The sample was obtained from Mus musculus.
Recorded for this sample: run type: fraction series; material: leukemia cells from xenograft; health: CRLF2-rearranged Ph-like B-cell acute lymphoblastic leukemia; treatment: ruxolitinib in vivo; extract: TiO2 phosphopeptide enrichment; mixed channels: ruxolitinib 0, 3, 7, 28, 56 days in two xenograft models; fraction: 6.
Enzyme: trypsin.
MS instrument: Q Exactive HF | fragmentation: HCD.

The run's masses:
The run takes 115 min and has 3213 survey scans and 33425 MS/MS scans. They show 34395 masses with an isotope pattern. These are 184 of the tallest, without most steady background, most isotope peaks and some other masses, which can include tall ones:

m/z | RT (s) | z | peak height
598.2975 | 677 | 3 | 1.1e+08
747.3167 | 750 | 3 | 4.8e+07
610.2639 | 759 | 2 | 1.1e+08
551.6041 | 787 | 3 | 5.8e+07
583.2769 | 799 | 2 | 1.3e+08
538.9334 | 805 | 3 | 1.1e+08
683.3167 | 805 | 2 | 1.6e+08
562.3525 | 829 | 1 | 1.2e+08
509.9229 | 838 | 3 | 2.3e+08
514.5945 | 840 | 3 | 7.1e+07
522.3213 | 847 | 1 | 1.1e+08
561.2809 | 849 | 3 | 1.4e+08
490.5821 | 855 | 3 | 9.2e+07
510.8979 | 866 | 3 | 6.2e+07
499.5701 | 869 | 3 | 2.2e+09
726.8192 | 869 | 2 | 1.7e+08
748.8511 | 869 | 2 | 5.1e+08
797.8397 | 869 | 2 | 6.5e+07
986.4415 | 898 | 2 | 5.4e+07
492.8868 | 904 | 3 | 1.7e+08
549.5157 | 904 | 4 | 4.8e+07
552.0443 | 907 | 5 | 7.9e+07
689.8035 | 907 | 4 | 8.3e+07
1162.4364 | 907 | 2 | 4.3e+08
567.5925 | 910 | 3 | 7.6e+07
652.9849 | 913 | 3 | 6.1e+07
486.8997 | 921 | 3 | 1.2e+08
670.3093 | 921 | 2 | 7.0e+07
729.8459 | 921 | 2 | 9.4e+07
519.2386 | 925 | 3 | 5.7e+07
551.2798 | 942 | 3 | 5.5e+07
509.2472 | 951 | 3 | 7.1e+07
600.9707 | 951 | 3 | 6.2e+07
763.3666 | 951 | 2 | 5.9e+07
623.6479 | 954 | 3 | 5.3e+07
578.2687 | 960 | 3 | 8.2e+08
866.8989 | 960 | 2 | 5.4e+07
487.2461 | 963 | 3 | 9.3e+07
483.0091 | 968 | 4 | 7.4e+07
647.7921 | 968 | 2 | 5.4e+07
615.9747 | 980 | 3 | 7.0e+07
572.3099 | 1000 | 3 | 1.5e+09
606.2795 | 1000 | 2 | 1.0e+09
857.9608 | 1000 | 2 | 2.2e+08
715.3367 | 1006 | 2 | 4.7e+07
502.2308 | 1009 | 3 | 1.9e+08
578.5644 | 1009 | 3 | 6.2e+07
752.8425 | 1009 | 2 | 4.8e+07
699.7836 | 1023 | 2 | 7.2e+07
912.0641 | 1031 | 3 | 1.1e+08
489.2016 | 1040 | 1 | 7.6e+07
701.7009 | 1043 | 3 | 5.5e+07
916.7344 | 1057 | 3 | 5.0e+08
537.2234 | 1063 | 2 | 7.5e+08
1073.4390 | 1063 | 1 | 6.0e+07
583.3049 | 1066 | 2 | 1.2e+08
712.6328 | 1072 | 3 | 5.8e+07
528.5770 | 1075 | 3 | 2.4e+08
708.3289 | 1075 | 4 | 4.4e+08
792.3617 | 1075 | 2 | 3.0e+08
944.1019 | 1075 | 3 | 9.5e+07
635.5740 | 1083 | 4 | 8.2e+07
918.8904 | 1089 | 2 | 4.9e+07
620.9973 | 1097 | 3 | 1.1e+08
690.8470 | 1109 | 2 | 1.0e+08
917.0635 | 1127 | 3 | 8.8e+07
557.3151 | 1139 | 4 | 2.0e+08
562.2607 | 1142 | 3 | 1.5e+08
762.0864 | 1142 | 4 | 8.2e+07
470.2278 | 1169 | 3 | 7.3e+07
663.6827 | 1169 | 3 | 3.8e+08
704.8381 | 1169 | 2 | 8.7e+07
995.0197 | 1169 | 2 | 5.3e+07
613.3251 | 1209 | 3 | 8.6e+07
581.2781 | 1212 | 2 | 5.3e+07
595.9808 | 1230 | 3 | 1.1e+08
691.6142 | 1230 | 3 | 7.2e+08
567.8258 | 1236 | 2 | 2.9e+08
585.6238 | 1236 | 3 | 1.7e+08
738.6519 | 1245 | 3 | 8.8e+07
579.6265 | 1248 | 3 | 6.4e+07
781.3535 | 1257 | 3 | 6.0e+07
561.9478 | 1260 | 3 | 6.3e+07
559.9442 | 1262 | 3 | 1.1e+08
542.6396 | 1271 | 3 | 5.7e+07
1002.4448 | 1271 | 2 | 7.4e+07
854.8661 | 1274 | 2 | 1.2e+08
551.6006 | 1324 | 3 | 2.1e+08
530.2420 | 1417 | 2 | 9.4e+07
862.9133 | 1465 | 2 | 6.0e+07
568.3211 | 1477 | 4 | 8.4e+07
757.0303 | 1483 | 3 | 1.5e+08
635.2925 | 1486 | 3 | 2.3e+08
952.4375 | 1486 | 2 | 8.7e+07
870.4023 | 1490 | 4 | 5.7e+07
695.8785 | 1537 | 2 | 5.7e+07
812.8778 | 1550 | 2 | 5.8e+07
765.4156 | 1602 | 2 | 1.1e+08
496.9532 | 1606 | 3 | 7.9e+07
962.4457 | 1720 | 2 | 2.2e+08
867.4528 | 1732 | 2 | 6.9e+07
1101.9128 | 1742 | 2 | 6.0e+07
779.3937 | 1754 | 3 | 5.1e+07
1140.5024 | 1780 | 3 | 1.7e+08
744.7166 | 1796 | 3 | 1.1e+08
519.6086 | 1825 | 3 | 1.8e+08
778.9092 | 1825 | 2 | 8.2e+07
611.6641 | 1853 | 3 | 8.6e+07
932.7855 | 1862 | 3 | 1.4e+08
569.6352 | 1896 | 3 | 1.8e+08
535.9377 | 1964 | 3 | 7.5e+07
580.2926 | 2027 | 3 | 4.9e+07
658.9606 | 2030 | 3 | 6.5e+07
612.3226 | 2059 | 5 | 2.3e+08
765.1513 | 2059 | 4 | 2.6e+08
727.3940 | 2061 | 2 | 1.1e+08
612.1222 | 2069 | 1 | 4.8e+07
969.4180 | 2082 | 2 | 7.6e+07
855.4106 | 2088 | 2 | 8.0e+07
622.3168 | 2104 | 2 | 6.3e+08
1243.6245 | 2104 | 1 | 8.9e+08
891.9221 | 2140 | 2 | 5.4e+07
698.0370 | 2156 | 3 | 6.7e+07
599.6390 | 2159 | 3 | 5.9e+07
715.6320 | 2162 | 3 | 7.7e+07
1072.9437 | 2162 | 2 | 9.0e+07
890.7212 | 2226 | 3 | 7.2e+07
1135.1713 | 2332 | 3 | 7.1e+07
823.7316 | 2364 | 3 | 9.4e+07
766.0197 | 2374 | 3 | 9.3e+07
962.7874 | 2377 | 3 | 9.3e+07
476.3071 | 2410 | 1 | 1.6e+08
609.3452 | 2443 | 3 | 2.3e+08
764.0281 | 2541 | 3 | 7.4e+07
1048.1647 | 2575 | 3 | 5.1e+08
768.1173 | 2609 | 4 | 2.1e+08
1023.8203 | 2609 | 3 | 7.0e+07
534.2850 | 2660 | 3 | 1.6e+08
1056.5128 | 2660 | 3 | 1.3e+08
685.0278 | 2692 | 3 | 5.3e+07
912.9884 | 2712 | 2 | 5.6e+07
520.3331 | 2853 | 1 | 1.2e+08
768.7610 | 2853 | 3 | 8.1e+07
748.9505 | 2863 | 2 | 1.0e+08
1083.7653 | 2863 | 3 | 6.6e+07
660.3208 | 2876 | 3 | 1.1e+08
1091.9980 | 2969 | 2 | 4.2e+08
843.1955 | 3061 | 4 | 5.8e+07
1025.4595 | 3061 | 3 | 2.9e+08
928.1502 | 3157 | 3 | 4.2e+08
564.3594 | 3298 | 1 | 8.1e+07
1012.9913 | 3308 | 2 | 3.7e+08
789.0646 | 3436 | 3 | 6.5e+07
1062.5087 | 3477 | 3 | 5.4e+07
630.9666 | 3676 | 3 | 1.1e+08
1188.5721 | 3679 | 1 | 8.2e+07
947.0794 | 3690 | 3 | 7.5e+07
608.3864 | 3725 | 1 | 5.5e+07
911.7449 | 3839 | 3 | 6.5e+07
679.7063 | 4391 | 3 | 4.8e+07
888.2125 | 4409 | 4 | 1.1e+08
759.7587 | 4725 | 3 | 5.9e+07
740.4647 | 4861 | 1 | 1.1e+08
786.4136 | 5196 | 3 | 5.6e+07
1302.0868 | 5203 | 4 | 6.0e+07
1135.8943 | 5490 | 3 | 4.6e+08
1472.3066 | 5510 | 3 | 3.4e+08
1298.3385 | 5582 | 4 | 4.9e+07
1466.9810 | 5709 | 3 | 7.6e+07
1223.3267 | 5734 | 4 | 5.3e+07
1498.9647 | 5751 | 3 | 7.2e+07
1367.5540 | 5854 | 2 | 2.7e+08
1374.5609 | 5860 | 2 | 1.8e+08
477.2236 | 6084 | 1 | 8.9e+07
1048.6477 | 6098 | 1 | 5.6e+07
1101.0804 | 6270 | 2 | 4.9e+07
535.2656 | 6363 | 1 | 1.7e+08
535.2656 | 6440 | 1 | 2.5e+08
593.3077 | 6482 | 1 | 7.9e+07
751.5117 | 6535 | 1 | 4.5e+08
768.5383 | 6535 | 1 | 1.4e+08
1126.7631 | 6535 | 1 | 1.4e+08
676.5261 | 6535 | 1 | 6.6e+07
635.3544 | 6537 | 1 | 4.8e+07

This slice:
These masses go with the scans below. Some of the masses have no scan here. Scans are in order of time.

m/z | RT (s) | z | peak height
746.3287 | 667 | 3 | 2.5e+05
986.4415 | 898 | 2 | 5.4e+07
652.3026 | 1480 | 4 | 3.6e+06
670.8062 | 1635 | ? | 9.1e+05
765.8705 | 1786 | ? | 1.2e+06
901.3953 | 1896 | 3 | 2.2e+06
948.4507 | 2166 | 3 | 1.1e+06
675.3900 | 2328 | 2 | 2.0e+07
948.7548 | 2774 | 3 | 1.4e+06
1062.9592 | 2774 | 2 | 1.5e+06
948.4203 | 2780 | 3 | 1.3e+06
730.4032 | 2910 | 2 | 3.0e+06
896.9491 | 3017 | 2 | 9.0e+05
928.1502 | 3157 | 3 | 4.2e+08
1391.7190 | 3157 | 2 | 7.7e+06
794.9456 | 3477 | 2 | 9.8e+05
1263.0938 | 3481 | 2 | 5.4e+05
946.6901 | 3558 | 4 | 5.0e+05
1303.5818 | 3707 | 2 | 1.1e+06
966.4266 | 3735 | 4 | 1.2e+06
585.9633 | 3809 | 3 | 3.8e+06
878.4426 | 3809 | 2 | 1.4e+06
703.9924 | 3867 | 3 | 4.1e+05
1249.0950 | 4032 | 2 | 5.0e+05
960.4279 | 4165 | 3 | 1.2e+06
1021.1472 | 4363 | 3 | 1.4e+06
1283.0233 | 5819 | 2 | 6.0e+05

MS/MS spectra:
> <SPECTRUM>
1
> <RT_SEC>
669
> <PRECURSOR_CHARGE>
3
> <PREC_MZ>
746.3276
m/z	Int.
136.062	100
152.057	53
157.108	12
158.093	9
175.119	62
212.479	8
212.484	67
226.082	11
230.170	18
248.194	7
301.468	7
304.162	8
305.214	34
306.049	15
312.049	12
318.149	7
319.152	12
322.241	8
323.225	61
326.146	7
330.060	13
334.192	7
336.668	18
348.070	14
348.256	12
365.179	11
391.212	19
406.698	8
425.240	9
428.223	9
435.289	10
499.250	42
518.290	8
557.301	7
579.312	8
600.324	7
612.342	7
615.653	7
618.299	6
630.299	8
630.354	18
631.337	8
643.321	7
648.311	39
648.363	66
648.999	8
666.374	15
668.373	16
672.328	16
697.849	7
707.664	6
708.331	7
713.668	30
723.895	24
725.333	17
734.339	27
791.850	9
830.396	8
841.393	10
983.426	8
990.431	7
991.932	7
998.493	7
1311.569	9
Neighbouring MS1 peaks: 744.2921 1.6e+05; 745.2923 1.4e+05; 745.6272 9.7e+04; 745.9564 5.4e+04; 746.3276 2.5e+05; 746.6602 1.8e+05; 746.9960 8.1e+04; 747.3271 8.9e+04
Fragment ions:
* 175.119 = y1 +R
* 334.192 = y6^2+
* 391.212 = y7^2+ +N
* 499.250 = y9^2+ +SE
* 557.301 = b2 +(tmtpro)-HD
* 672.328 = b3 +D
* 336.668 = b3^2+
* 365.179 = b4^2+ +G
* 830.396 = b5 +T
* 157.108 = y1-H2O
* 158.093 = y1-NH3
* 579.312 = y5-NH3
* 734.339 = y14-H3PO4^2+
* 791.850 = y15-H3PO4^2+
* 406.698 = b5-H2O^2+
* 713.668 = prec-H3PO4^3+
* 305.214 = cleaved tag
Assignment: (tmtpro)-HDDGTQS(ph)DSENAGAHRR (confidence 60%) or (tmtpro)-HDDGT(ph)QSDSENAGAHRR (confidence 35%)

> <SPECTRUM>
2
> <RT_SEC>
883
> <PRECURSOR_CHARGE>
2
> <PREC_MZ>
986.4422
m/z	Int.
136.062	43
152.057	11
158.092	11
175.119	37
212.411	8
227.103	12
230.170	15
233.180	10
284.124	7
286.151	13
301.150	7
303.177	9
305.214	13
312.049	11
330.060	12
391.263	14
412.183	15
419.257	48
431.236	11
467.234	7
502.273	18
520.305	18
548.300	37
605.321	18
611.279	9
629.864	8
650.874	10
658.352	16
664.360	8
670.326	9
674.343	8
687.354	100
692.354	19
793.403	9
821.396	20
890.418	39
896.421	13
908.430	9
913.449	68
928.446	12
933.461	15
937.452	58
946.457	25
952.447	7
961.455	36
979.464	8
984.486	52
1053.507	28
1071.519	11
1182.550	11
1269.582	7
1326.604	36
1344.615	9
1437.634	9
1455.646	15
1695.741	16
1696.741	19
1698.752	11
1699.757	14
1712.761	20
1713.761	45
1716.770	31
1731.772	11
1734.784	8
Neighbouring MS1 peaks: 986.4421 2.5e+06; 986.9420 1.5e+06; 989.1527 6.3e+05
Fragment ions:
* 175.119 = y1 +R
* 303.177 = y2 +Q
* 431.236 = y3 +Q
* 502.273 = y4 +A
* 687.354 = y6 +GQ
* 913.449 = y8 +PE
* 984.486 = y9 +A
* 419.257 = b1 +(tmtpro)-N
* 548.300 = b2 +E
* 605.321 = b3 +G
* 692.354 = b4 +S
* 821.396 = b5 +E
* 158.092 = y1-NH3
* 286.151 = y2-NH3
* 670.326 = y6-NH3
* 896.421 = y8-NH3
* 1053.507 = y10-H3PO4
* 1182.550 = y11-H3PO4
* 1269.582 = y12-H3PO4
* 1326.604 = y13-H3PO4
* 1455.646 = y14-H3PO4
* 674.343 = b4-H2O
* 890.418 = b6-H3PO4
* 961.455 = b7-H3PO4
* 391.263 = a1
* 520.305 = a2
* 664.360 = a4
* 793.403 = a5
* 937.452 = prec-H3PO4^2+
* 227.103 = internal PE
* 284.124 = internal PEG
* 412.183 = internal PEGQ
* 611.279 = internal PEGQAQ
* 305.214 = cleaved tag
Assignment: (tmtpro)-NEGSES(ph)APEGQAQQR (confidence 99%)

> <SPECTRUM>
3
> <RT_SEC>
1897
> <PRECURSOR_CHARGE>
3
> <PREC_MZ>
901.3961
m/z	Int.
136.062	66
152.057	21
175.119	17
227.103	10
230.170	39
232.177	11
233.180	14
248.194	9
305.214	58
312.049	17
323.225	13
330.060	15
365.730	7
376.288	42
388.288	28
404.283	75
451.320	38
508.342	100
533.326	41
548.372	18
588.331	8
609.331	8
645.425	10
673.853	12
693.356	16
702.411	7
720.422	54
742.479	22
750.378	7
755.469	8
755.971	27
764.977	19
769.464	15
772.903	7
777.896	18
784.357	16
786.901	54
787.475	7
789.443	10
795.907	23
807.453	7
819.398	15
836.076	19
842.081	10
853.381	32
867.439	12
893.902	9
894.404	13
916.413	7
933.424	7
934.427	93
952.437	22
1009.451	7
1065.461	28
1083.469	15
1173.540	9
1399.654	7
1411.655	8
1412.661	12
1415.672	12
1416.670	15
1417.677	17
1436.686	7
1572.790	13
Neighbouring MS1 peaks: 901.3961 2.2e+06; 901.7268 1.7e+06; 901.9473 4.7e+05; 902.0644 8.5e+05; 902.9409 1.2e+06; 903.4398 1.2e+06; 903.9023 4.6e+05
Fragment ions:
* 451.320 = y1 +K(tmtpro)
* 508.342 = y2 +G
* 720.422 = y4 +PD
* 404.283 = b1 +(tmtpro)-V
* 533.326 = b2 +E
* 693.356 = b3 +C(cam)
* 750.378 = b4 +G
* 702.411 = y4-H2O
* 789.443 = y5-H3PO4
* 609.331 = y9-H3PO4^2+
* 673.853 = y10-H3PO4^2+
* 1572.790 = y12-H3PO4
* 786.901 = y12-H3PO4^2+
* 819.398 = b5-H3PO4
* 934.427 = b6-H3PO4
* 376.288 = a1
* 227.103 = internal PE
* 305.214 = cleaved tag
Assignment: (tmtpro)-VEC(cam)GS(ph)DPEENSARS(ph)PDGK(tmtpro) (confidence 50%) or (tmtpro)-VEC(cam)GS(ph)DPEENS(ph)ARSPDGK(tmtpro) (confidence 50%)

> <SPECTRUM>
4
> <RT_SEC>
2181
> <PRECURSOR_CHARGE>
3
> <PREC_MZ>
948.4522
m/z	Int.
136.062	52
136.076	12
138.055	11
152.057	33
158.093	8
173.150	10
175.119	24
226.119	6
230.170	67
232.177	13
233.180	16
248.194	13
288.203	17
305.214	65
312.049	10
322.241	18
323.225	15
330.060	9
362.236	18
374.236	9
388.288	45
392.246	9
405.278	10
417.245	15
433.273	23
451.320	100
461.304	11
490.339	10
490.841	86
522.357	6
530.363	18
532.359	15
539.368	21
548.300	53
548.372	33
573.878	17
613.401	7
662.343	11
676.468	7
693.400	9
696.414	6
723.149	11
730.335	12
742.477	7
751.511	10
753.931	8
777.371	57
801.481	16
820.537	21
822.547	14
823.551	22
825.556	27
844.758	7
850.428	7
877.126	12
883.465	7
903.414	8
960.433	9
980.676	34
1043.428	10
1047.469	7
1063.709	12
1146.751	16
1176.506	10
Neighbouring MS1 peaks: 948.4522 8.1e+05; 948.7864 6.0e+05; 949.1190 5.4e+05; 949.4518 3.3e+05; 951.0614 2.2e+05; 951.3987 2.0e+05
Fragment ions:
* 451.320 = y1 +K(tmtpro)
* 980.676 = y3 +PK(tmtpro)
* 490.841 = y3^2+
* 362.236 = b1 +(tmtpro)-G
* 433.273 = b2 +A
* 548.300 = b3 +D
* 662.343 = b4 +N
* 777.371 = b5 +D
* 1063.709 = y4-H3PO4
* 532.359 = y4-H3PO4^2+
* 903.414 = b7-H3PO4
* 960.433 = b8-H3PO4
* 1047.469 = b9-H3PO4
* 1176.506 = b10-H3PO4
* 405.278 = a2
* 136.076 = imm Y
* 305.214 = cleaved tag
Assignment: (tmtpro)-GADNDGS(ph)GSESGYTT(ph)PK(tmtpro)K(tmtpro) (confidence 45%) or (tmtpro)-GADNDGSGS(ph)ESGYTT(ph)PK(tmtpro)K(tmtpro) (confidence 20%) or (tmtpro)-GADNDGSGSES(ph)GYTT(ph)PK(tmtpro)K(tmtpro) (confidence 10%) or (tmtpro)-GADNDGSGSESGYT(ph)T(ph)PK(tmtpro)K(tmtpro) (confidence 10%)

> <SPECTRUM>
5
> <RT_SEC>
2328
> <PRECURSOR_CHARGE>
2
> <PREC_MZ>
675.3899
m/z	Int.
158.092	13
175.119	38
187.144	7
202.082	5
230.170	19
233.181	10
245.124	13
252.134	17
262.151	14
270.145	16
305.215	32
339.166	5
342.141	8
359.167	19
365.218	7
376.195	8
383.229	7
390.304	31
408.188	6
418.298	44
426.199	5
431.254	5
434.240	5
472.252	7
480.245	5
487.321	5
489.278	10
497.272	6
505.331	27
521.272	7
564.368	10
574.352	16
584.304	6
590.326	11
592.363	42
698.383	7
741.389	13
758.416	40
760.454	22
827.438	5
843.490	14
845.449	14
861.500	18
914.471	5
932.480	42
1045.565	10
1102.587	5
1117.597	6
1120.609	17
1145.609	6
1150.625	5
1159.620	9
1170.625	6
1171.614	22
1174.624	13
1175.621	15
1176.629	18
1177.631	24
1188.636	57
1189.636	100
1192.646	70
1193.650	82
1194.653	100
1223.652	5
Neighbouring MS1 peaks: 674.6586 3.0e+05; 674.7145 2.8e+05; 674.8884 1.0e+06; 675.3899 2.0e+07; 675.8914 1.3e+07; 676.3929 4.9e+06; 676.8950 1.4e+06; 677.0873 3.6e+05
Fragment ions:
* 175.119 = y1 +R
* 262.151 = y2 +S
* 376.195 = y3 +N
* 489.278 = y4 +L
* 590.326 = y5 +T
* 758.416 = y7 +PA
* 845.449 = y8 +S
* 932.480 = y9 +S
* 418.298 = b1 +(tmtpro)-L
* 505.331 = b2 +S
* 592.363 = b3 +S
* 760.454 = b5 +PA
* 861.500 = b6 +T
* 158.092 = y1-NH3
* 245.124 = y2-NH3
* 359.167 = y3-NH3
* 472.252 = y4-NH3
* 741.389 = y7-NH3
* 827.438 = y8-H2O
* 914.471 = y9-H2O
* 487.321 = b2-H2O
* 574.352 = b3-H2O
* 843.490 = b6-H2O
* 390.304 = a1
* 564.368 = a3
* 252.134 = internal PAT-H2O
* 270.145 = internal PAT
* 383.229 = internal PATL
* 497.272 = internal PATLN
* 584.304 = internal PATLNS
* 305.215 = cleaved tag
Assignment: (tmtpro)-LSSPATLNSR (confidence 99%)

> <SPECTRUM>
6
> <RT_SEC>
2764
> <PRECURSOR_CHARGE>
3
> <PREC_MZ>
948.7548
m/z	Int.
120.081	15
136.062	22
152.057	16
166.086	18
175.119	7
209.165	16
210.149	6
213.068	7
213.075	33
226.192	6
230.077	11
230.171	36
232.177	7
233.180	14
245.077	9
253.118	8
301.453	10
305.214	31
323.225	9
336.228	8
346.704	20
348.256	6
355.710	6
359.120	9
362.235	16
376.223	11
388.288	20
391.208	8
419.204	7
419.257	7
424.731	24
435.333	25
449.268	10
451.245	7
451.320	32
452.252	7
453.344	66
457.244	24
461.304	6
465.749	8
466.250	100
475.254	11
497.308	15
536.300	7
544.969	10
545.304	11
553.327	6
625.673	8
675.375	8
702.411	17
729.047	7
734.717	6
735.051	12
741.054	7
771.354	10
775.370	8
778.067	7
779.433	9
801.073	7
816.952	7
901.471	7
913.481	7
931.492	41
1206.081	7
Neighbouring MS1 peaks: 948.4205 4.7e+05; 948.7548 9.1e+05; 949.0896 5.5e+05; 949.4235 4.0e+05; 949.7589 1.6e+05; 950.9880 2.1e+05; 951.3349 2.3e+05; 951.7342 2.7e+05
Fragment ions:
* 166.086 = y1 +F
* 253.118 = y2 +S
* 362.235 = b1 +(tmtpro)-G
* 449.268 = b2 +S
* 536.300 = b3 +S
* 346.704 = b4^2+ +R
* 779.433 = b5 +S
* 675.375 = b4-NH3
* 424.731 = b6-H3PO4^2+
* 475.254 = b7-H3PO4^2+
* 120.081 = imm F
* 305.214 = cleaved tag
Assignment: (tmtpro)-GSSRSS(ph)TPK(tmtpro)GDM(ox)S(ph)AVNDESF at M+1 (confidence 50%) or (tmtpro)-GSSRSS(ph)T(ph)PK(tmtpro)GDM(ox)SAVNDESF at M+1 (confidence 15%) or (tmtpro)-GSSRSST(ph)PK(tmtpro)GDM(ox)S(ph)AVNDESF at M+1 (confidence 10%) or (tmtpro)-GSSRSS(ph)TPK(tmtpro)GDM(ox)SAVNDES(ph)F at M+1 (confidence 5%)

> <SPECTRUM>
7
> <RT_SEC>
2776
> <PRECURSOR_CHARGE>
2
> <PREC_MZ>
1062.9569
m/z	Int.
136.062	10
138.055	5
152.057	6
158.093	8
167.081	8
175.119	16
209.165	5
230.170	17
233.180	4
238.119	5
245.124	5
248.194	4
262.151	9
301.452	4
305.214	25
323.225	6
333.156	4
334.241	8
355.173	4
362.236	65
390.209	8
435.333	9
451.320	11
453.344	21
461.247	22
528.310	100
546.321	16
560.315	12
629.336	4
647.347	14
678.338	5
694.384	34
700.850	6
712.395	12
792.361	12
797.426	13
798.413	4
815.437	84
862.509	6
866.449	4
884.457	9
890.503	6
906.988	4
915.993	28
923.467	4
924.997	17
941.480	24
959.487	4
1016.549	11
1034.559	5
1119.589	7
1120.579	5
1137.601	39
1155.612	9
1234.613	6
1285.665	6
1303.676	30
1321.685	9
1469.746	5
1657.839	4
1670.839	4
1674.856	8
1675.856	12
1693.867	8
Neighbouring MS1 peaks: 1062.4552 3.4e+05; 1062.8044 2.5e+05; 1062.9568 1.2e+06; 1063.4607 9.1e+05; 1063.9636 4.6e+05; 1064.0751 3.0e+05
Fragment ions: no assignments
Assignment: unknown

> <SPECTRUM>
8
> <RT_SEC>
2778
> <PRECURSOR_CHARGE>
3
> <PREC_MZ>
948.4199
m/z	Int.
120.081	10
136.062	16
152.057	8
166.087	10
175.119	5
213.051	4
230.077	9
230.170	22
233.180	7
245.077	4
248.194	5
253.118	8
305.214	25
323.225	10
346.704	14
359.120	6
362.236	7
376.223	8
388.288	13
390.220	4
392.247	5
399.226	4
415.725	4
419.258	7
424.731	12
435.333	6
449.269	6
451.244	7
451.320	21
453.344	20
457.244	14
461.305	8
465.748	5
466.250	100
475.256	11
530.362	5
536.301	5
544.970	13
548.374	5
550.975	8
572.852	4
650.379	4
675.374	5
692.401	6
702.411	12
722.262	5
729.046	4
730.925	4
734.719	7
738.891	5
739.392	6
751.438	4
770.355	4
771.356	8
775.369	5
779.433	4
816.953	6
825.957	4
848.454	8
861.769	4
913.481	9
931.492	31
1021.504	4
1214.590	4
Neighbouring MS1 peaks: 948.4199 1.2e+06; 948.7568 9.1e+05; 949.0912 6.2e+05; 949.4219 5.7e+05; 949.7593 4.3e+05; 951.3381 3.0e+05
Fragment ions:
* 166.087 = y1 +F
* 253.118 = y2 +S
* 362.236 = b1 +(tmtpro)-G
* 449.269 = b2 +S
* 536.301 = b3 +S
* 692.401 = b4 +R
* 346.704 = b4^2+
* 779.433 = b5 +S
* 390.220 = b5^2+
* 675.374 = b4-NH3
* 848.454 = b6-H3PO4
* 424.731 = b6-H3PO4^2+
* 475.256 = b7-H3PO4^2+
* 825.957 = b11-H3PO4^2+
* 751.438 = a5
* 120.081 = imm F
* 305.214 = cleaved tag
Assignment: (tmtpro)-GSSRSS(ph)TPK(tmtpro)GDM(ox)S(ph)AVNDESF (confidence 75%) or (tmtpro)-GSSRSS(ph)TPK(tmtpro)GDM(ox)SAVNDES(ph)F (confidence 10%) or (tmtpro)-GSSRSST(ph)PK(tmtpro)GDM(ox)S(ph)AVNDESF (confidence 5%)

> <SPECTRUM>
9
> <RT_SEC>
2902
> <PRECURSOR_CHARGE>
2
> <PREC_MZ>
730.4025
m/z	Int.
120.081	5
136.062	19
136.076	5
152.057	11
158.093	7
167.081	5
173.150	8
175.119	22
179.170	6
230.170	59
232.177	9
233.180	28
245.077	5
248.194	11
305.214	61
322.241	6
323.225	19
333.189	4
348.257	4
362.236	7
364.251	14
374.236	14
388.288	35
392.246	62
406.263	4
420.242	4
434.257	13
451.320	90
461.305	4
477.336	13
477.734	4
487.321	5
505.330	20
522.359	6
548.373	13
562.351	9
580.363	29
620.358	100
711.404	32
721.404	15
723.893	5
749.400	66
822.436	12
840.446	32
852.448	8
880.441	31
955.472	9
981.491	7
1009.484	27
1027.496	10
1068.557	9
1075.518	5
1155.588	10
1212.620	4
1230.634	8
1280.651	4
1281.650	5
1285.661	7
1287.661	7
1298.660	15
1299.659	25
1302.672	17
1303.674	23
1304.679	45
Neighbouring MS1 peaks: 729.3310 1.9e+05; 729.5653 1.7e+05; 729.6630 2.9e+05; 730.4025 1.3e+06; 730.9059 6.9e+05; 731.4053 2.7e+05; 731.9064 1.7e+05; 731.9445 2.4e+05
Fragment ions:
* 451.320 = y1 +K(tmtpro)
* 580.363 = y2 +E
* 711.404 = y3 +M
* 840.446 = y4 +E
* 955.472 = y5 +D
* 1068.557 = y6 +L
* 392.246 = b1 +(tmtpro)-S
* 505.330 = b2 +L
* 620.358 = b3 +D
* 749.400 = b4 +E
* 880.441 = b5 +M
* 1009.484 = b6 +E
* 562.351 = y2-H2O
* 822.436 = y4-H2O
* 487.321 = b2-H2O
* 364.251 = a1
* 477.336 = a2
* 721.404 = a4
* 852.448 = a5
* 981.491 = a6
* 245.077 = internal DE
* 305.214 = cleaved tag
Assignment: (tmtpro)-SLDEMEK(tmtpro) (confidence 99%)

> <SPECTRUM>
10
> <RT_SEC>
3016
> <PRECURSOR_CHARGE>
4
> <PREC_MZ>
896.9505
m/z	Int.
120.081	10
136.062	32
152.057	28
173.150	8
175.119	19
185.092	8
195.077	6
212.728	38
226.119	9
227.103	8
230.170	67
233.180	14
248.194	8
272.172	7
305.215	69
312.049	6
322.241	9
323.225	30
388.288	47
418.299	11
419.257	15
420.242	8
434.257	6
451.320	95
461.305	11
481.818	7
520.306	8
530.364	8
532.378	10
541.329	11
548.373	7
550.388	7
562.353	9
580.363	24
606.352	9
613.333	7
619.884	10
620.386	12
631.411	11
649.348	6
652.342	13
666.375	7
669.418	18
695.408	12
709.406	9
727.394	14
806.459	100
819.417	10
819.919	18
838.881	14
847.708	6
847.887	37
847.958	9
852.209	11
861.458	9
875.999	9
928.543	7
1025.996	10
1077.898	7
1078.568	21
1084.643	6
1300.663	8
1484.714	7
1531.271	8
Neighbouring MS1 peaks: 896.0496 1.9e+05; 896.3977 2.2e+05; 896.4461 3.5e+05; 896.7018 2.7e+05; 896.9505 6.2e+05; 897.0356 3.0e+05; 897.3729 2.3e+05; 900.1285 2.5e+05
Fragment ions:
* 451.320 = y1 +K(tmtpro)
* 580.363 = y2 +E
* 709.406 = y3 +E
* 806.459 = y4 +P
* 619.884 = y5^2+ +K(tmtpro)
* 669.418 = y6^2+ +V
* 419.257 = b1 +(tmtpro)-N
* 520.306 = b2 +T
* 649.348 = b3 +E
* 541.329 = b4^2+ +K(tmtpro)
* 727.394 = b7^2+ +EQD
* 562.353 = y2-H2O
* 819.417 = b9-H3PO4^2+
* 305.215 = cleaved tag
* 620.386 = y5^2+ M+1
* 819.919 = b9-H3PO4^2+ M+1
Assignment: (tmtpro)-NTEK(tmtpro)EQDS(ph)DVS(ph)EDVK(tmtpro)PEEK(tmtpro) at M+2 (confidence 99%)

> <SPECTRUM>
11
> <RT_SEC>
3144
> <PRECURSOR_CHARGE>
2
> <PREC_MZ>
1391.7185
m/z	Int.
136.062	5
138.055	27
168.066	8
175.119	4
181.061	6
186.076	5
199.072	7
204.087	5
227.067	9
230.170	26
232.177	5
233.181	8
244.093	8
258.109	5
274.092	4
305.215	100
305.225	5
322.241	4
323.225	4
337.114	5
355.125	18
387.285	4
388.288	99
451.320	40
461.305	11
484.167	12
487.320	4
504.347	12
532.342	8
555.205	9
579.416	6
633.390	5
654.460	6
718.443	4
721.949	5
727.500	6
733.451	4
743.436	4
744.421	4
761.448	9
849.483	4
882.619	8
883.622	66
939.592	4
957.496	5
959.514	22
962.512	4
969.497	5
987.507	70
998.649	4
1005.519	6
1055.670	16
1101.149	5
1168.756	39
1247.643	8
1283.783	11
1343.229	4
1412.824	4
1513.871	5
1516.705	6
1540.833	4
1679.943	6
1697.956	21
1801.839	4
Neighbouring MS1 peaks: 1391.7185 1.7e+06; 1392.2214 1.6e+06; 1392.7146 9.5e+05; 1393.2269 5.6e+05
Fragment ions:
* 451.320 = y1 +K(tmtpro)
* 883.622 = y2 +K(tmtpro)
* 998.649 = y3 +D
* 1055.670 = y4 +G
* 1168.756 = y5 +L
* 1283.783 = y6 +D
* 1412.824 = y7 +E
* 1513.871 = y8 +T
* 1697.956 = y10 +PS
* 849.483 = y10^2+
* 1101.149 = y12^2+ +AK(tmtpro)
* 1679.943 = y10-H2O
* 227.067 = b2-H3PO4
* 355.125 = b3-H3PO4
* 484.167 = b4-H3PO4
* 555.205 = b5-H3PO4
* 987.507 = b6-H3PO4
* 1516.705 = b11-H3PO4
* 1801.839 = b14-H3PO4
* 244.093 = internal DQ
* 258.109 = internal QE
* 504.347 = internal AK(tmtpro)
* 633.390 = internal EAK(tmtpro)
* 718.443 = internal K(tmtpro)PST
* 761.448 = internal QEAK(tmtpro)
* 305.215 = cleaved tag
Assignment: (ac)-S(ph)DQEAK(tmtpro)PSTEDLGDK(tmtpro)K(tmtpro) (confidence 99%)

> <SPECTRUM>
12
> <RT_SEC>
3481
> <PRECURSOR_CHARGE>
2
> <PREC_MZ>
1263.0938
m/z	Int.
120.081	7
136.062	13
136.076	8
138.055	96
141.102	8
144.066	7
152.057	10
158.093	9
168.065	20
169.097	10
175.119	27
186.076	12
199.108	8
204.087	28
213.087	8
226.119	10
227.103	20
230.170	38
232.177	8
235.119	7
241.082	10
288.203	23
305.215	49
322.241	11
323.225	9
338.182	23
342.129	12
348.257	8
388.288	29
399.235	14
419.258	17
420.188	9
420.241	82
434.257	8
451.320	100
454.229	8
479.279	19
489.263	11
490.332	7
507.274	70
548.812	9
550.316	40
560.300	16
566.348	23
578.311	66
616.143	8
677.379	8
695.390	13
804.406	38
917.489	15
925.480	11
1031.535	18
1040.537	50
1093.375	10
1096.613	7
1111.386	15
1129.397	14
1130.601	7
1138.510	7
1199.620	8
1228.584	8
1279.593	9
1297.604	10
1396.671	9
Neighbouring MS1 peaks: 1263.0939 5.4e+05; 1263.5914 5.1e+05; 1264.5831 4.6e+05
Fragment ions:
* 451.320 = y1 +K(tmtpro)
* 566.348 = y2 +D
* 695.390 = y3 +E
* 925.480 = y5 +TE
* 1228.584 = y8 +SSE
* 420.241 = b1 +(tmtpro)-D
* 507.274 = b2 +S
* 578.311 = b3 +A
* 804.406 = b5 +PE
* 917.489 = b6 +L
* 1031.535 = b7 +N
* 1130.601 = b8 +V
* 1297.604 = b9 +S(ph)
* 677.379 = y3-H2O
* 1396.671 = y10-H3PO4
* 489.263 = b2-H2O
* 560.300 = b3-H2O
* 1199.620 = b9-H3PO4
* 1279.593 = b9-H2O
* 479.279 = a2
* 550.316 = a3
* 141.102 = internal AP-CO
* 169.097 = internal AP
* 199.108 = internal PE-CO
* 227.103 = internal PE
* 454.229 = internal PELN
* 305.215 = cleaved tag
Assignment: (tmtpro)-DSAPELNVS(ph)SSETEEDK(tmtpro) (confidence 75%) or (tmtpro)-DSAPELNVSSS(ph)ETEEDK(tmtpro) (confidence 10%) or (tmtpro)-DSAPELNVSS(ph)SETEEDK(tmtpro) (confidence 10%)

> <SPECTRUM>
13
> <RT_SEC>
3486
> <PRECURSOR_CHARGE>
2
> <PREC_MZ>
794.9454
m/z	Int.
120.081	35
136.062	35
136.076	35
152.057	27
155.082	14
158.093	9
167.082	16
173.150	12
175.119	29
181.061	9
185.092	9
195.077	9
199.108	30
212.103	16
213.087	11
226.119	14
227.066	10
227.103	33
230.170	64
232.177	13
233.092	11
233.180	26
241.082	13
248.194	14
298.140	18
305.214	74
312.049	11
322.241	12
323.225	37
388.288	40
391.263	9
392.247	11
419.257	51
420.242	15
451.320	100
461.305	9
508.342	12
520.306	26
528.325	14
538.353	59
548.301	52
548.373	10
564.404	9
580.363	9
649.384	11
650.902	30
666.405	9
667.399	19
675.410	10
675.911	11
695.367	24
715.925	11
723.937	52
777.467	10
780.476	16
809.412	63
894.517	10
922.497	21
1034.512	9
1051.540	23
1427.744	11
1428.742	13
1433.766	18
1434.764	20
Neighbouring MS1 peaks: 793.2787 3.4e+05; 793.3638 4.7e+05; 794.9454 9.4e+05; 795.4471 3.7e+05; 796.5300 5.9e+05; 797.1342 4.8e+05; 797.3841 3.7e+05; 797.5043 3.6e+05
Fragment ions:
* 451.320 = y1 +K(tmtpro)
* 538.353 = y2 +S
* 667.399 = y3 +E
* 780.476 = y4 +L
* 894.517 = y5 +N
* 419.257 = b1 +(tmtpro)-N
* 548.301 = b2 +E
* 695.367 = b3 +F
* 809.412 = b4 +N
* 922.497 = b5 +L
* 1051.540 = b6 +E
* 649.384 = y3-H2O
* 1034.512 = b6-NH3
* 391.263 = a1
* 520.306 = a2
* 120.081 = imm F
* 305.214 = cleaved tag
Assignment: (tmtpro)-NEFNLESK(tmtpro) (confidence 99%)

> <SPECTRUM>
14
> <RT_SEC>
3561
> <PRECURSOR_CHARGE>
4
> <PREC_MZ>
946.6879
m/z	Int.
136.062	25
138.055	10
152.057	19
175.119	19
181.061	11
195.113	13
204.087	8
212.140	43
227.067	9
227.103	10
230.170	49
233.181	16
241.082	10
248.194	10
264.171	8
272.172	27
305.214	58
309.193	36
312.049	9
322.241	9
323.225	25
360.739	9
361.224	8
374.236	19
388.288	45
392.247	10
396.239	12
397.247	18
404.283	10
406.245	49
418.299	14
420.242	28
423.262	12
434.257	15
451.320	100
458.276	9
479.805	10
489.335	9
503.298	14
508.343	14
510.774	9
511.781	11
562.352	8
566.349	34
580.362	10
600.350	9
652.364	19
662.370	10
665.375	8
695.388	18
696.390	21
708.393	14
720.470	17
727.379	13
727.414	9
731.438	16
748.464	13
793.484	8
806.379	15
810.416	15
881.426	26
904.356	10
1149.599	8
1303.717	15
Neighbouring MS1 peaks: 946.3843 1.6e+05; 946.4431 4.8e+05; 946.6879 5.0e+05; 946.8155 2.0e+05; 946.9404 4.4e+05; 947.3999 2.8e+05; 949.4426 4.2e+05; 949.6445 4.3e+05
Fragment ions:
* 451.320 = y1 +K(tmtpro)
* 566.349 = y2 +D
* 695.388 = y3 +E
* 810.416 = y4 +D
* 748.464 = b4
* 423.262 = b5^2+ +P
* 479.805 = b6^2+ +I
* 1303.717 = b9 +TED
* 652.364 = b9^2+
* 665.375 = b12^3+ +EK(tmtpro)E
* 708.393 = b13^3+ +E
* 309.193 = b3-H2O^2+
* 731.438 = b4-NH3
* 720.470 = a4
* 305.214 = cleaved tag
* 696.390 = y3 M+1
Assignment: (tmtpro)-RSSLPITEDEK(tmtpro)EEES(ph)S(ph)EEEDEDK(tmtpro) at M+1 (confidence 90%)

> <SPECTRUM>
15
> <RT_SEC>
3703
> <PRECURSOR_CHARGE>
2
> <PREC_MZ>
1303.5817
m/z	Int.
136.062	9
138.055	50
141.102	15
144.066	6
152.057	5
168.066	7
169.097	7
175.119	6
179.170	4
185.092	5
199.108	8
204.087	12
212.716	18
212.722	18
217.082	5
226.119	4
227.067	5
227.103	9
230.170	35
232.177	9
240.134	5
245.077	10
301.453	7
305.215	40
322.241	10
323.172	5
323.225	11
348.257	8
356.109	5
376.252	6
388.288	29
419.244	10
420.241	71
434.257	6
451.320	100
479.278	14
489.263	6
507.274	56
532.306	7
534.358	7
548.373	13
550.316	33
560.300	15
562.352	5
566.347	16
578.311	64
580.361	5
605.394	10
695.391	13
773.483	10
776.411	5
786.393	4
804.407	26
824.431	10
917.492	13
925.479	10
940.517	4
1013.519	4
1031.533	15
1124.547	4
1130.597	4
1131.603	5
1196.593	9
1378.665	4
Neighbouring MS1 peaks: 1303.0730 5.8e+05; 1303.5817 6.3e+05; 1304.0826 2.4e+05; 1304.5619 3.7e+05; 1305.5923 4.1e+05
Fragment ions:
* 451.320 = y1 +K(tmtpro)
* 566.347 = y2 +D
* 695.391 = y3 +E
* 824.431 = y4 +E
* 925.479 = y5 +T
* 420.241 = b1 +(tmtpro)-D
* 507.274 = b2 +S
* 578.311 = b3 +A
* 804.407 = b5 +PE
* 917.492 = b6 +L
* 1031.533 = b7 +N
* 1130.597 = b8 +V
* 489.263 = b2-H2O
* 560.300 = b3-H2O
* 786.393 = b5-H2O
* 1013.519 = b7-H2O
* 479.278 = a2
* 550.316 = a3
* 776.411 = a5
* 141.102 = internal AP-CO
* 169.097 = internal AP
* 199.108 = internal PE-CO
* 217.082 = internal SE
* 227.067 = internal ED-H2O
* 227.103 = internal PE
* 245.077 = internal ED
* 305.215 = cleaved tag
* 1131.603 = b8 M+1
Assignment: (tmtpro)-DSAPELNVS(ph)S(ph)SETEEDK(tmtpro) at M+1 (confidence 45%) or (tmtpro)-DSAPELNVS(ph)SS(ph)ETEEDK(tmtpro) at M+1 (confidence 30%) or (tmtpro)-DSAPELNVSS(ph)S(ph)ETEEDK(tmtpro) at M+1 (confidence 25%)

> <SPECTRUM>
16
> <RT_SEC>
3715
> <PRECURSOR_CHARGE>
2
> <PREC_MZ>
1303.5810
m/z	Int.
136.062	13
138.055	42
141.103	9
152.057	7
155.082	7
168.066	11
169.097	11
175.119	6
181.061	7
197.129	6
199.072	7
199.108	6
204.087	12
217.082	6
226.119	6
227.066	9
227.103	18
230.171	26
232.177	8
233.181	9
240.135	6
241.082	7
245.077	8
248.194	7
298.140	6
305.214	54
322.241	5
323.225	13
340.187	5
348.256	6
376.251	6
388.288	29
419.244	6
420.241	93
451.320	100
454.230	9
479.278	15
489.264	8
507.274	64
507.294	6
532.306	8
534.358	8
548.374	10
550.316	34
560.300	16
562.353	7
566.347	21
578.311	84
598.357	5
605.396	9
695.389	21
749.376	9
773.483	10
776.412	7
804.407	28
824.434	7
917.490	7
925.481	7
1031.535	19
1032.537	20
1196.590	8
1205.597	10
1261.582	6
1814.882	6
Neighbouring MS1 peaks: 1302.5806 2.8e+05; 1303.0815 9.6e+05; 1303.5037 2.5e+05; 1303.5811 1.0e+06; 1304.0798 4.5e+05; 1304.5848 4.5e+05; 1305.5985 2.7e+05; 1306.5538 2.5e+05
Fragment ions:
* 451.320 = y1 +K(tmtpro)
* 566.347 = y2 +D
* 695.389 = y3 +E
* 824.434 = y4 +E
* 925.481 = y5 +T
* 420.241 = b1 +(tmtpro)-D
* 507.274 = b2 +S
* 578.311 = b3 +A
* 804.407 = b5 +PE
* 917.490 = b6 +L
* 1031.535 = b7 +N
* 489.264 = b2-H2O
* 560.300 = b3-H2O
* 479.278 = a2
* 550.316 = a3
* 776.412 = a5
* 141.103 = internal AP-CO
* 169.097 = internal AP
* 199.072 = internal SE-H2O
* 199.108 = internal PE-CO
* 217.082 = internal SE
* 227.066 = internal ED-H2O
* 227.103 = internal PE
* 245.077 = internal ED
* 298.140 = internal APE
* 340.187 = internal PEL
* 454.230 = internal PELN
* 305.214 = cleaved tag
* 1032.537 = b7 M+1
Assignment: (tmtpro)-DSAPELNVS(ph)S(ph)SETEEDK(tmtpro) at M+1 (confidence 50%) or (tmtpro)-DSAPELNVS(ph)SS(ph)ETEEDK(tmtpro) at M+1 (confidence 30%) or (tmtpro)-DSAPELNVSS(ph)S(ph)ETEEDK(tmtpro) at M+1 (confidence 20%)

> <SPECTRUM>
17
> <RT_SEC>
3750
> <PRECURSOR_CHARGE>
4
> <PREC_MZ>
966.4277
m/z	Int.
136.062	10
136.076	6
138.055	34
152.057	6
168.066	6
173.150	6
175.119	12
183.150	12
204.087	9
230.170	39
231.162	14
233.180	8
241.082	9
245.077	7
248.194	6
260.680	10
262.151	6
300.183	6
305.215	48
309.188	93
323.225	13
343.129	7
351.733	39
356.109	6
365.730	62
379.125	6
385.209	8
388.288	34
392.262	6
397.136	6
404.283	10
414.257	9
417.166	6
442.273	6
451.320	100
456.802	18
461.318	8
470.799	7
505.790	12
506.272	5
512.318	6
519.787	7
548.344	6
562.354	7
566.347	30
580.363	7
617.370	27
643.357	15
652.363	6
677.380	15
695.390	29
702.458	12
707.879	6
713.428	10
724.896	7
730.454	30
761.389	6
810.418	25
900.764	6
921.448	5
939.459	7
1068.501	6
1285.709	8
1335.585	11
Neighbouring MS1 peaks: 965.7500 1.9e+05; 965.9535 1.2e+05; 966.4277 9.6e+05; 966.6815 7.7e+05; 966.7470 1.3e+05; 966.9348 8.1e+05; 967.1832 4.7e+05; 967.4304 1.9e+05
Fragment ions:
* 451.320 = y1 +K(tmtpro)
* 566.347 = y2 +D
* 695.390 = y3 +E
* 810.418 = y4 +D
* 939.459 = y5 +E
* 1068.501 = y6 +E
* 461.318 = b1 +(tmtpro)-R
* 231.162 = b1^2+
* 548.344 = b2 +S
* 519.787 = b6^2+
* 677.380 = y3-H2O
* 921.448 = y5-H2O
* 617.370 = b3-H3PO4
* 309.188 = b3-H3PO4^2+
* 730.454 = b4-H3PO4
* 365.730 = b4-H3PO4^2+
* 414.257 = b5-H3PO4^2+
* 470.799 = b6-H3PO4^2+
* 1285.709 = b9-H3PO4
* 643.357 = b9-H3PO4^2+
* 707.879 = b10-H3PO4^2+
* 245.077 = internal ED
* 562.354 = internal EK(tmtpro)
* 305.215 = cleaved tag
Assignment: (tmtpro)-RSS(ph)LPITEDEK(tmtpro)EEES(ph)S(ph)EEEDEDK(tmtpro) (confidence 90%) or (tmtpro)-RS(ph)SLPITEDEK(tmtpro)EEES(ph)S(ph)EEEDEDK(tmtpro) (confidence 5%)

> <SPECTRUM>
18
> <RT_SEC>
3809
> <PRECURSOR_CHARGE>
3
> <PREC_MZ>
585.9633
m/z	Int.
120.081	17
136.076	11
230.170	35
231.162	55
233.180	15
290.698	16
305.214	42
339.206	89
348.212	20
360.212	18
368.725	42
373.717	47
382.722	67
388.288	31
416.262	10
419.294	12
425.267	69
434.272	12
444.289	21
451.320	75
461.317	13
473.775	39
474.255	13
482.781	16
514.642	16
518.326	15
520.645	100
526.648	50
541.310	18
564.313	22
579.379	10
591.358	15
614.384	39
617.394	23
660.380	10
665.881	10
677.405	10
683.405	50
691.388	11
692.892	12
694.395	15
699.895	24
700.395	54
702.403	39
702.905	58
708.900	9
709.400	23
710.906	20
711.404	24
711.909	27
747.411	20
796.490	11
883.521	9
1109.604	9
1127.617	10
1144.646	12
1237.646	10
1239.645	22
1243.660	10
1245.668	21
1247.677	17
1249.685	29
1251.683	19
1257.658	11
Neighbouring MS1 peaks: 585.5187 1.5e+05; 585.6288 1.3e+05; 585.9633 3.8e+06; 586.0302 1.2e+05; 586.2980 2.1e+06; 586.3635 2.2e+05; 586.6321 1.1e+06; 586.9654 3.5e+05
Fragment ions:
* 451.320 = y1 +K(tmtpro)
* 614.384 = y2 +Y
* 461.317 = b1 +(tmtpro)-R
* 231.162 = b1^2+
* 683.405 = y3-H3PO4
* 796.490 = y4-H3PO4
* 883.521 = y5-H3PO4
* 591.358 = b2-NH3
* 677.405 = b3-H3PO4
* 339.206 = b3-H3PO4^2+
* 382.722 = b4-H3PO4^2+
* 120.081 = imm F
* 136.076 = imm Y
* 305.214 = cleaved tag
Assignment: (tmtpro)-RFS(ph)SLS(ph)YK(tmtpro) (confidence 95%)

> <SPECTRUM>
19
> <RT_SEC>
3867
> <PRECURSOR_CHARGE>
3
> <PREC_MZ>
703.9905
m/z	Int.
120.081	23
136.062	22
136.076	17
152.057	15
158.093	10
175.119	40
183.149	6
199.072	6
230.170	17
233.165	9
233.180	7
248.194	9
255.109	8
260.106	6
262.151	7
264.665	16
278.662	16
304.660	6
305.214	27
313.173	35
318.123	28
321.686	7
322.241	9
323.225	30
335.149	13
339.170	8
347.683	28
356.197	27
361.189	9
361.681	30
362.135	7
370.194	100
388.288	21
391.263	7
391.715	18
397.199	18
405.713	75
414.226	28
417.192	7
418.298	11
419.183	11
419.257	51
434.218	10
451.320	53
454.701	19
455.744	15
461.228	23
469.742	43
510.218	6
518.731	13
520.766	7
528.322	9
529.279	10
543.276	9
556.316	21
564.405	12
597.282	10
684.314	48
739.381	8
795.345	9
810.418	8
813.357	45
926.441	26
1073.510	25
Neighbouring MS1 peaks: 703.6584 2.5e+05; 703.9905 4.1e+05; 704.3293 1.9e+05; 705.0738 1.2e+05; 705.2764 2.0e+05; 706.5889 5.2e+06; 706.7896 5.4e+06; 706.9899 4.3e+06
Fragment ions:
* 175.119 = y1 +R
* 335.149 = y2 +C(cam)
* 434.218 = y3 +V
* 597.282 = y4 +Y
* 684.314 = y5 +S
* 813.357 = y6 +E
* 926.441 = y7 +I
* 1073.510 = y8 +F
* 419.257 = b1 +(tmtpro)-N
* 556.316 = b2 +H
* 278.662 = b2^2+
* 419.183 = b4^2+ +S(ph)N
* 454.701 = b5^2+ +A
* 518.731 = b6^2+ +Q
* 158.093 = y1-NH3
* 318.123 = y2-NH3
* 417.192 = y3-NH3
* 795.345 = y6-H2O
* 313.173 = b3-H3PO4^2+
* 739.381 = b4-H3PO4
* 370.194 = b4-H3PO4^2+
* 810.418 = b5-H3PO4
* 405.713 = b5-H3PO4^2+
* 469.742 = b6-H3PO4^2+
* 510.218 = b6-NH3^2+
* 543.276 = b7-H3PO4^2+
* 391.263 = a1
* 528.322 = a2
* 260.106 = internal VC(cam)
* 120.081 = imm F
* 136.076 = imm Y
* 305.214 = cleaved tag
Assignment: (tmtpro)-NHS(ph)NAQFIESYVC(cam)R at M+1 (confidence 99%)

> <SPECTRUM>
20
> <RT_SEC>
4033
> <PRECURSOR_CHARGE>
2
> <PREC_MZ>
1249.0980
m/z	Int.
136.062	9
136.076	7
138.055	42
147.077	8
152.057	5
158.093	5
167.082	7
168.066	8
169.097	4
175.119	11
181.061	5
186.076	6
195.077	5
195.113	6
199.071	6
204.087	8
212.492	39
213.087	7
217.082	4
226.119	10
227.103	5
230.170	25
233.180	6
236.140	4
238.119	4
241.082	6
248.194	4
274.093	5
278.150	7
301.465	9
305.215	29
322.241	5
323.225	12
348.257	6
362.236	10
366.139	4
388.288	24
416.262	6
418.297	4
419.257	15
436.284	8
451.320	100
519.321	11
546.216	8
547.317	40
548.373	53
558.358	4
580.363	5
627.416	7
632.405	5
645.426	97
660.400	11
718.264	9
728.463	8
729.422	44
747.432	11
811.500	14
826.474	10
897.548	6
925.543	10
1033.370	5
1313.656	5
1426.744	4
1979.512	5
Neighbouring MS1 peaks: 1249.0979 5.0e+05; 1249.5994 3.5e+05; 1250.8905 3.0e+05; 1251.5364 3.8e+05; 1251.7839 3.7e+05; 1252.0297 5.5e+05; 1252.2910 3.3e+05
Fragment ions:
* 451.320 = y1 +K(tmtpro)
* 548.373 = y2 +P
* 645.426 = y3 +P
* 362.236 = b1 +(tmtpro)-G
* 419.257 = b2 +G
* 547.317 = b3 +Q
* 660.400 = b4 +L
* 627.416 = y3-H2O
* 728.463 = y4-H3PO4
* 729.422 = b5-H3PO4
* 826.474 = b6-H3PO4
* 925.543 = b7-H3PO4
* 1313.656 = b11-H3PO4
* 1426.744 = b12-H3PO4
* 519.321 = a3
* 632.405 = a4
* 195.113 = internal PP
* 305.215 = cleaved tag
Assignment: (tmtpro)-GGQLS(ph)PVC(cam)NGGIM(ox)T(ph)PPK(tmtpro) (confidence 99%)

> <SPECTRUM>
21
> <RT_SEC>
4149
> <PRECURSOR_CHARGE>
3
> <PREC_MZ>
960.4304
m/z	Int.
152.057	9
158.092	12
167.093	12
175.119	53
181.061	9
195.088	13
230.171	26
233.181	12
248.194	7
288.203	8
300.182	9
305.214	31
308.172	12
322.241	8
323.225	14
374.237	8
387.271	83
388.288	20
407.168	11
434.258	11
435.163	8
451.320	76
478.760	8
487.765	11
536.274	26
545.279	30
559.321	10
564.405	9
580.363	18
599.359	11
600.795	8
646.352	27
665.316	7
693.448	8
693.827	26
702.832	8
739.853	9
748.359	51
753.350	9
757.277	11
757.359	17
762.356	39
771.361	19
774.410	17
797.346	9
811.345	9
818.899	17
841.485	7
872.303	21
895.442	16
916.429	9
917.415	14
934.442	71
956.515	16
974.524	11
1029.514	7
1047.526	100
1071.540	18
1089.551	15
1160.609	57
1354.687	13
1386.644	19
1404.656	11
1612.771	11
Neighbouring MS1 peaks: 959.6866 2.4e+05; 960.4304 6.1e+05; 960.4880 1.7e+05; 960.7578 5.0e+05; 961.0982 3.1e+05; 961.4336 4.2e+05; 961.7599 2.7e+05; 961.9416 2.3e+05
Fragment ions:
* 175.119 = y1 +R
* 288.203 = y2 +L
* 387.271 = y3 +V
* 559.321 = y5 +GD
* 646.352 = y6 +S
* 774.410 = y7 +Q
* 934.442 = y8 +C(cam)
* 1047.526 = y9 +I
* 1160.609 = y10 +L
* 1354.687 = y12 +GH
* 1612.771 = y14 +EE
* 158.092 = y1-NH3
* 916.429 = y8-H2O
* 917.415 = y8-NH3
* 1029.514 = y9-H2O
* 811.345 = b11-H3PO4^2+
* 308.172 = internal GHL
* 305.214 = cleaved tag
Assignment: (tmtpro)-S(ph)RS(ph)IEDDEEGHLIC(cam)QSGDVLR (confidence 98%)

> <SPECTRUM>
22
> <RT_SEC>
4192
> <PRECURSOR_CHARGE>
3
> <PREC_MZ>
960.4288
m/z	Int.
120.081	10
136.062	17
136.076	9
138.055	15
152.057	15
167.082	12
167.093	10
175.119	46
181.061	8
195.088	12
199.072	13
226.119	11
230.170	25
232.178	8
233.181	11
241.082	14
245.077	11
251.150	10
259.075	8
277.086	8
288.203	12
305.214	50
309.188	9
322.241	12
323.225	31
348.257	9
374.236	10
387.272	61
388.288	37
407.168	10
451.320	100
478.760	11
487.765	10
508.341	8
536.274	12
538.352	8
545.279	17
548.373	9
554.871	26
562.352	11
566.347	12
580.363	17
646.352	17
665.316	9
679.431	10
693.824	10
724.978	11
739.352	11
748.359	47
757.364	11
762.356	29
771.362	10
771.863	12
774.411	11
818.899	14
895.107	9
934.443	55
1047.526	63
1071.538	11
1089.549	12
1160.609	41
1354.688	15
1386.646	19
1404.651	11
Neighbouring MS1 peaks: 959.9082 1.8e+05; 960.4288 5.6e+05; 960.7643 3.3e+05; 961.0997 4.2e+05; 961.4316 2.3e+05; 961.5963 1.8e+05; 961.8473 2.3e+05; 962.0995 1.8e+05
The same precursor as scan 21. Recurring here: that scan's y2, y3, y6, y7, y8, y9, y10 and y12.
Fragment ions:
* 175.119 = y1 +R
* 288.203 = y2 +L
* 387.272 = y3 +V
* 646.352 = y6 +SGD
* 774.411 = y7 +Q
* 934.443 = y8 +C(cam)
* 1047.526 = y9 +I
* 1160.609 = y10 +L
* 1354.688 = y12 +GH
* 305.214 = cleaved tag
Assignment: (tmtpro)-S(ph)RS(ph)IEDDEEGHLIC(cam)QSGDVLR (confidence 90%)

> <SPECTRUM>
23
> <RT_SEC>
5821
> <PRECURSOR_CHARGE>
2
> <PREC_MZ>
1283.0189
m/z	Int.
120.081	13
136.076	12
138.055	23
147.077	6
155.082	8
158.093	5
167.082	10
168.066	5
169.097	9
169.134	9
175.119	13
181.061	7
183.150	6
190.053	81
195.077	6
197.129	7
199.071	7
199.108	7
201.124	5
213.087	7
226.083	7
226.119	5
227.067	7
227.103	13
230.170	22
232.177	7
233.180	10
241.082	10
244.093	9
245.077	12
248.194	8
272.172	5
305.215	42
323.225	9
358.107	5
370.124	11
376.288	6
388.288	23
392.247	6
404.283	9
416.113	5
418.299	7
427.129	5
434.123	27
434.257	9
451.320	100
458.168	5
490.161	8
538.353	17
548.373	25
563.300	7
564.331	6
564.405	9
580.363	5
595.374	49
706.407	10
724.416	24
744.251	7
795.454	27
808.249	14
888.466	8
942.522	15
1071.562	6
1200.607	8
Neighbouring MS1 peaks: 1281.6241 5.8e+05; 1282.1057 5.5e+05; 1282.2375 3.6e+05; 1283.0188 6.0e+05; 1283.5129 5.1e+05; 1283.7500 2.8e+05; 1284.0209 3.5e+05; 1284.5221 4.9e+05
Fragment ions:
* 451.320 = y1 +K(tmtpro)
* 538.353 = y2 +S
* 595.374 = y3 +G
* 724.416 = y4 +E
* 795.454 = y5 +A
* 942.522 = y6 +F
* 1071.562 = y7 +E
* 1200.607 = y8 +E
* 190.053 = b1 +(ac)-M(ox)
* 434.123 = b3 +ED
* 808.249 = b6 +MNE
* 706.407 = y4-H2O
* 370.124 = b3-CH4SO
* 416.113 = b3-H2O
* 744.251 = b6-CH4SO
* 226.083 = internal NE-H2O
* 227.067 = internal ED-H2O
* 244.093 = internal NE
* 245.077 = internal ED
* 490.161 = internal EDMN
* 120.081 = imm F
* 136.076 = imm Y
* 305.215 = cleaved tag
Assignment: (ac)-M(ox)EDMNEYS(ph)NIEEFAEGSK(tmtpro) (confidence 85%) or (ac)-M(ox)EDMNEY(ph)SNIEEFAEGSK(tmtpro) (confidence 15%)

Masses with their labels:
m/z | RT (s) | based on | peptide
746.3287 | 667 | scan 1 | (tmtpro)-HDDGTQS(ph)DSENAGAHRR (site uncertain)
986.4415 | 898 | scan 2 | (tmtpro)-NEGSES(ph)APEGQAQQR
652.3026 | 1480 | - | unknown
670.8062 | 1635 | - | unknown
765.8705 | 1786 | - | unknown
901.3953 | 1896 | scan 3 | (tmtpro)-VEC(cam)GS(ph)DPEENSARS(ph)PDGK(tmtpro) (site uncertain)
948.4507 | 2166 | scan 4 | (tmtpro)-GADNDGS(ph)GSESGYTT(ph)PK(tmtpro)K(tmtpro) (site uncertain)
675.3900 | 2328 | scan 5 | (tmtpro)-LSSPATLNSR
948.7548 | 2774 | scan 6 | (tmtpro)-GSSRSS(ph)TPK(tmtpro)GDM(ox)S(ph)AVNDESF at M+1 (site uncertain)
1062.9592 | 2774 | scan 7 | unknown
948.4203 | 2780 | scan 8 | (tmtpro)-GSSRSS(ph)TPK(tmtpro)GDM(ox)S(ph)AVNDESF (site uncertain)
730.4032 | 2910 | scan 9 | (tmtpro)-SLDEMEK(tmtpro)
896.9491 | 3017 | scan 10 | (tmtpro)-NTEK(tmtpro)EQDS(ph)DVS(ph)EDVK(tmtpro)PEEK(tmtpro) at M+2
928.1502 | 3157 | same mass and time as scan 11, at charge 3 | (ac)-S(ph)DQEAK(tmtpro)PSTEDLGDK(tmtpro)K(tmtpro)
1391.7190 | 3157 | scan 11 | (ac)-S(ph)DQEAK(tmtpro)PSTEDLGDK(tmtpro)K(tmtpro)
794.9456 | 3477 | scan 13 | (tmtpro)-NEFNLESK(tmtpro)
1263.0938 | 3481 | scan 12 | (tmtpro)-DSAPELNVS(ph)SSETEEDK(tmtpro) (site uncertain)
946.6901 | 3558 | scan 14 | (tmtpro)-RSSLPITEDEK(tmtpro)EEES(ph)S(ph)EEEDEDK(tmtpro) at M+1
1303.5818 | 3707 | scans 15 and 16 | (tmtpro)-DSAPELNVS(ph)S(ph)SETEEDK(tmtpro) at M+1 (site uncertain)
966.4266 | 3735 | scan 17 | (tmtpro)-RSS(ph)LPITEDEK(tmtpro)EEES(ph)S(ph)EEEDEDK(tmtpro) (site uncertain)
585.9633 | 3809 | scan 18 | (tmtpro)-RFS(ph)SLS(ph)YK(tmtpro)
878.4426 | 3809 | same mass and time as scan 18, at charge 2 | (tmtpro)-RFS(ph)SLS(ph)YK(tmtpro)
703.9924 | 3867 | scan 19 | (tmtpro)-NHS(ph)NAQFIESYVC(cam)R at M+1
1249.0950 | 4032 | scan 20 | (tmtpro)-GGQLS(ph)PVC(cam)NGGIM(ox)T(ph)PPK(tmtpro)
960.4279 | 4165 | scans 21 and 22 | (tmtpro)-S(ph)RS(ph)IEDDEEGHLIC(cam)QSGDVLR
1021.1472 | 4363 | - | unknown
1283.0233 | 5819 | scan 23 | (ac)-M(ox)EDMNEYS(ph)NIEEFAEGSK(tmtpro) (site uncertain)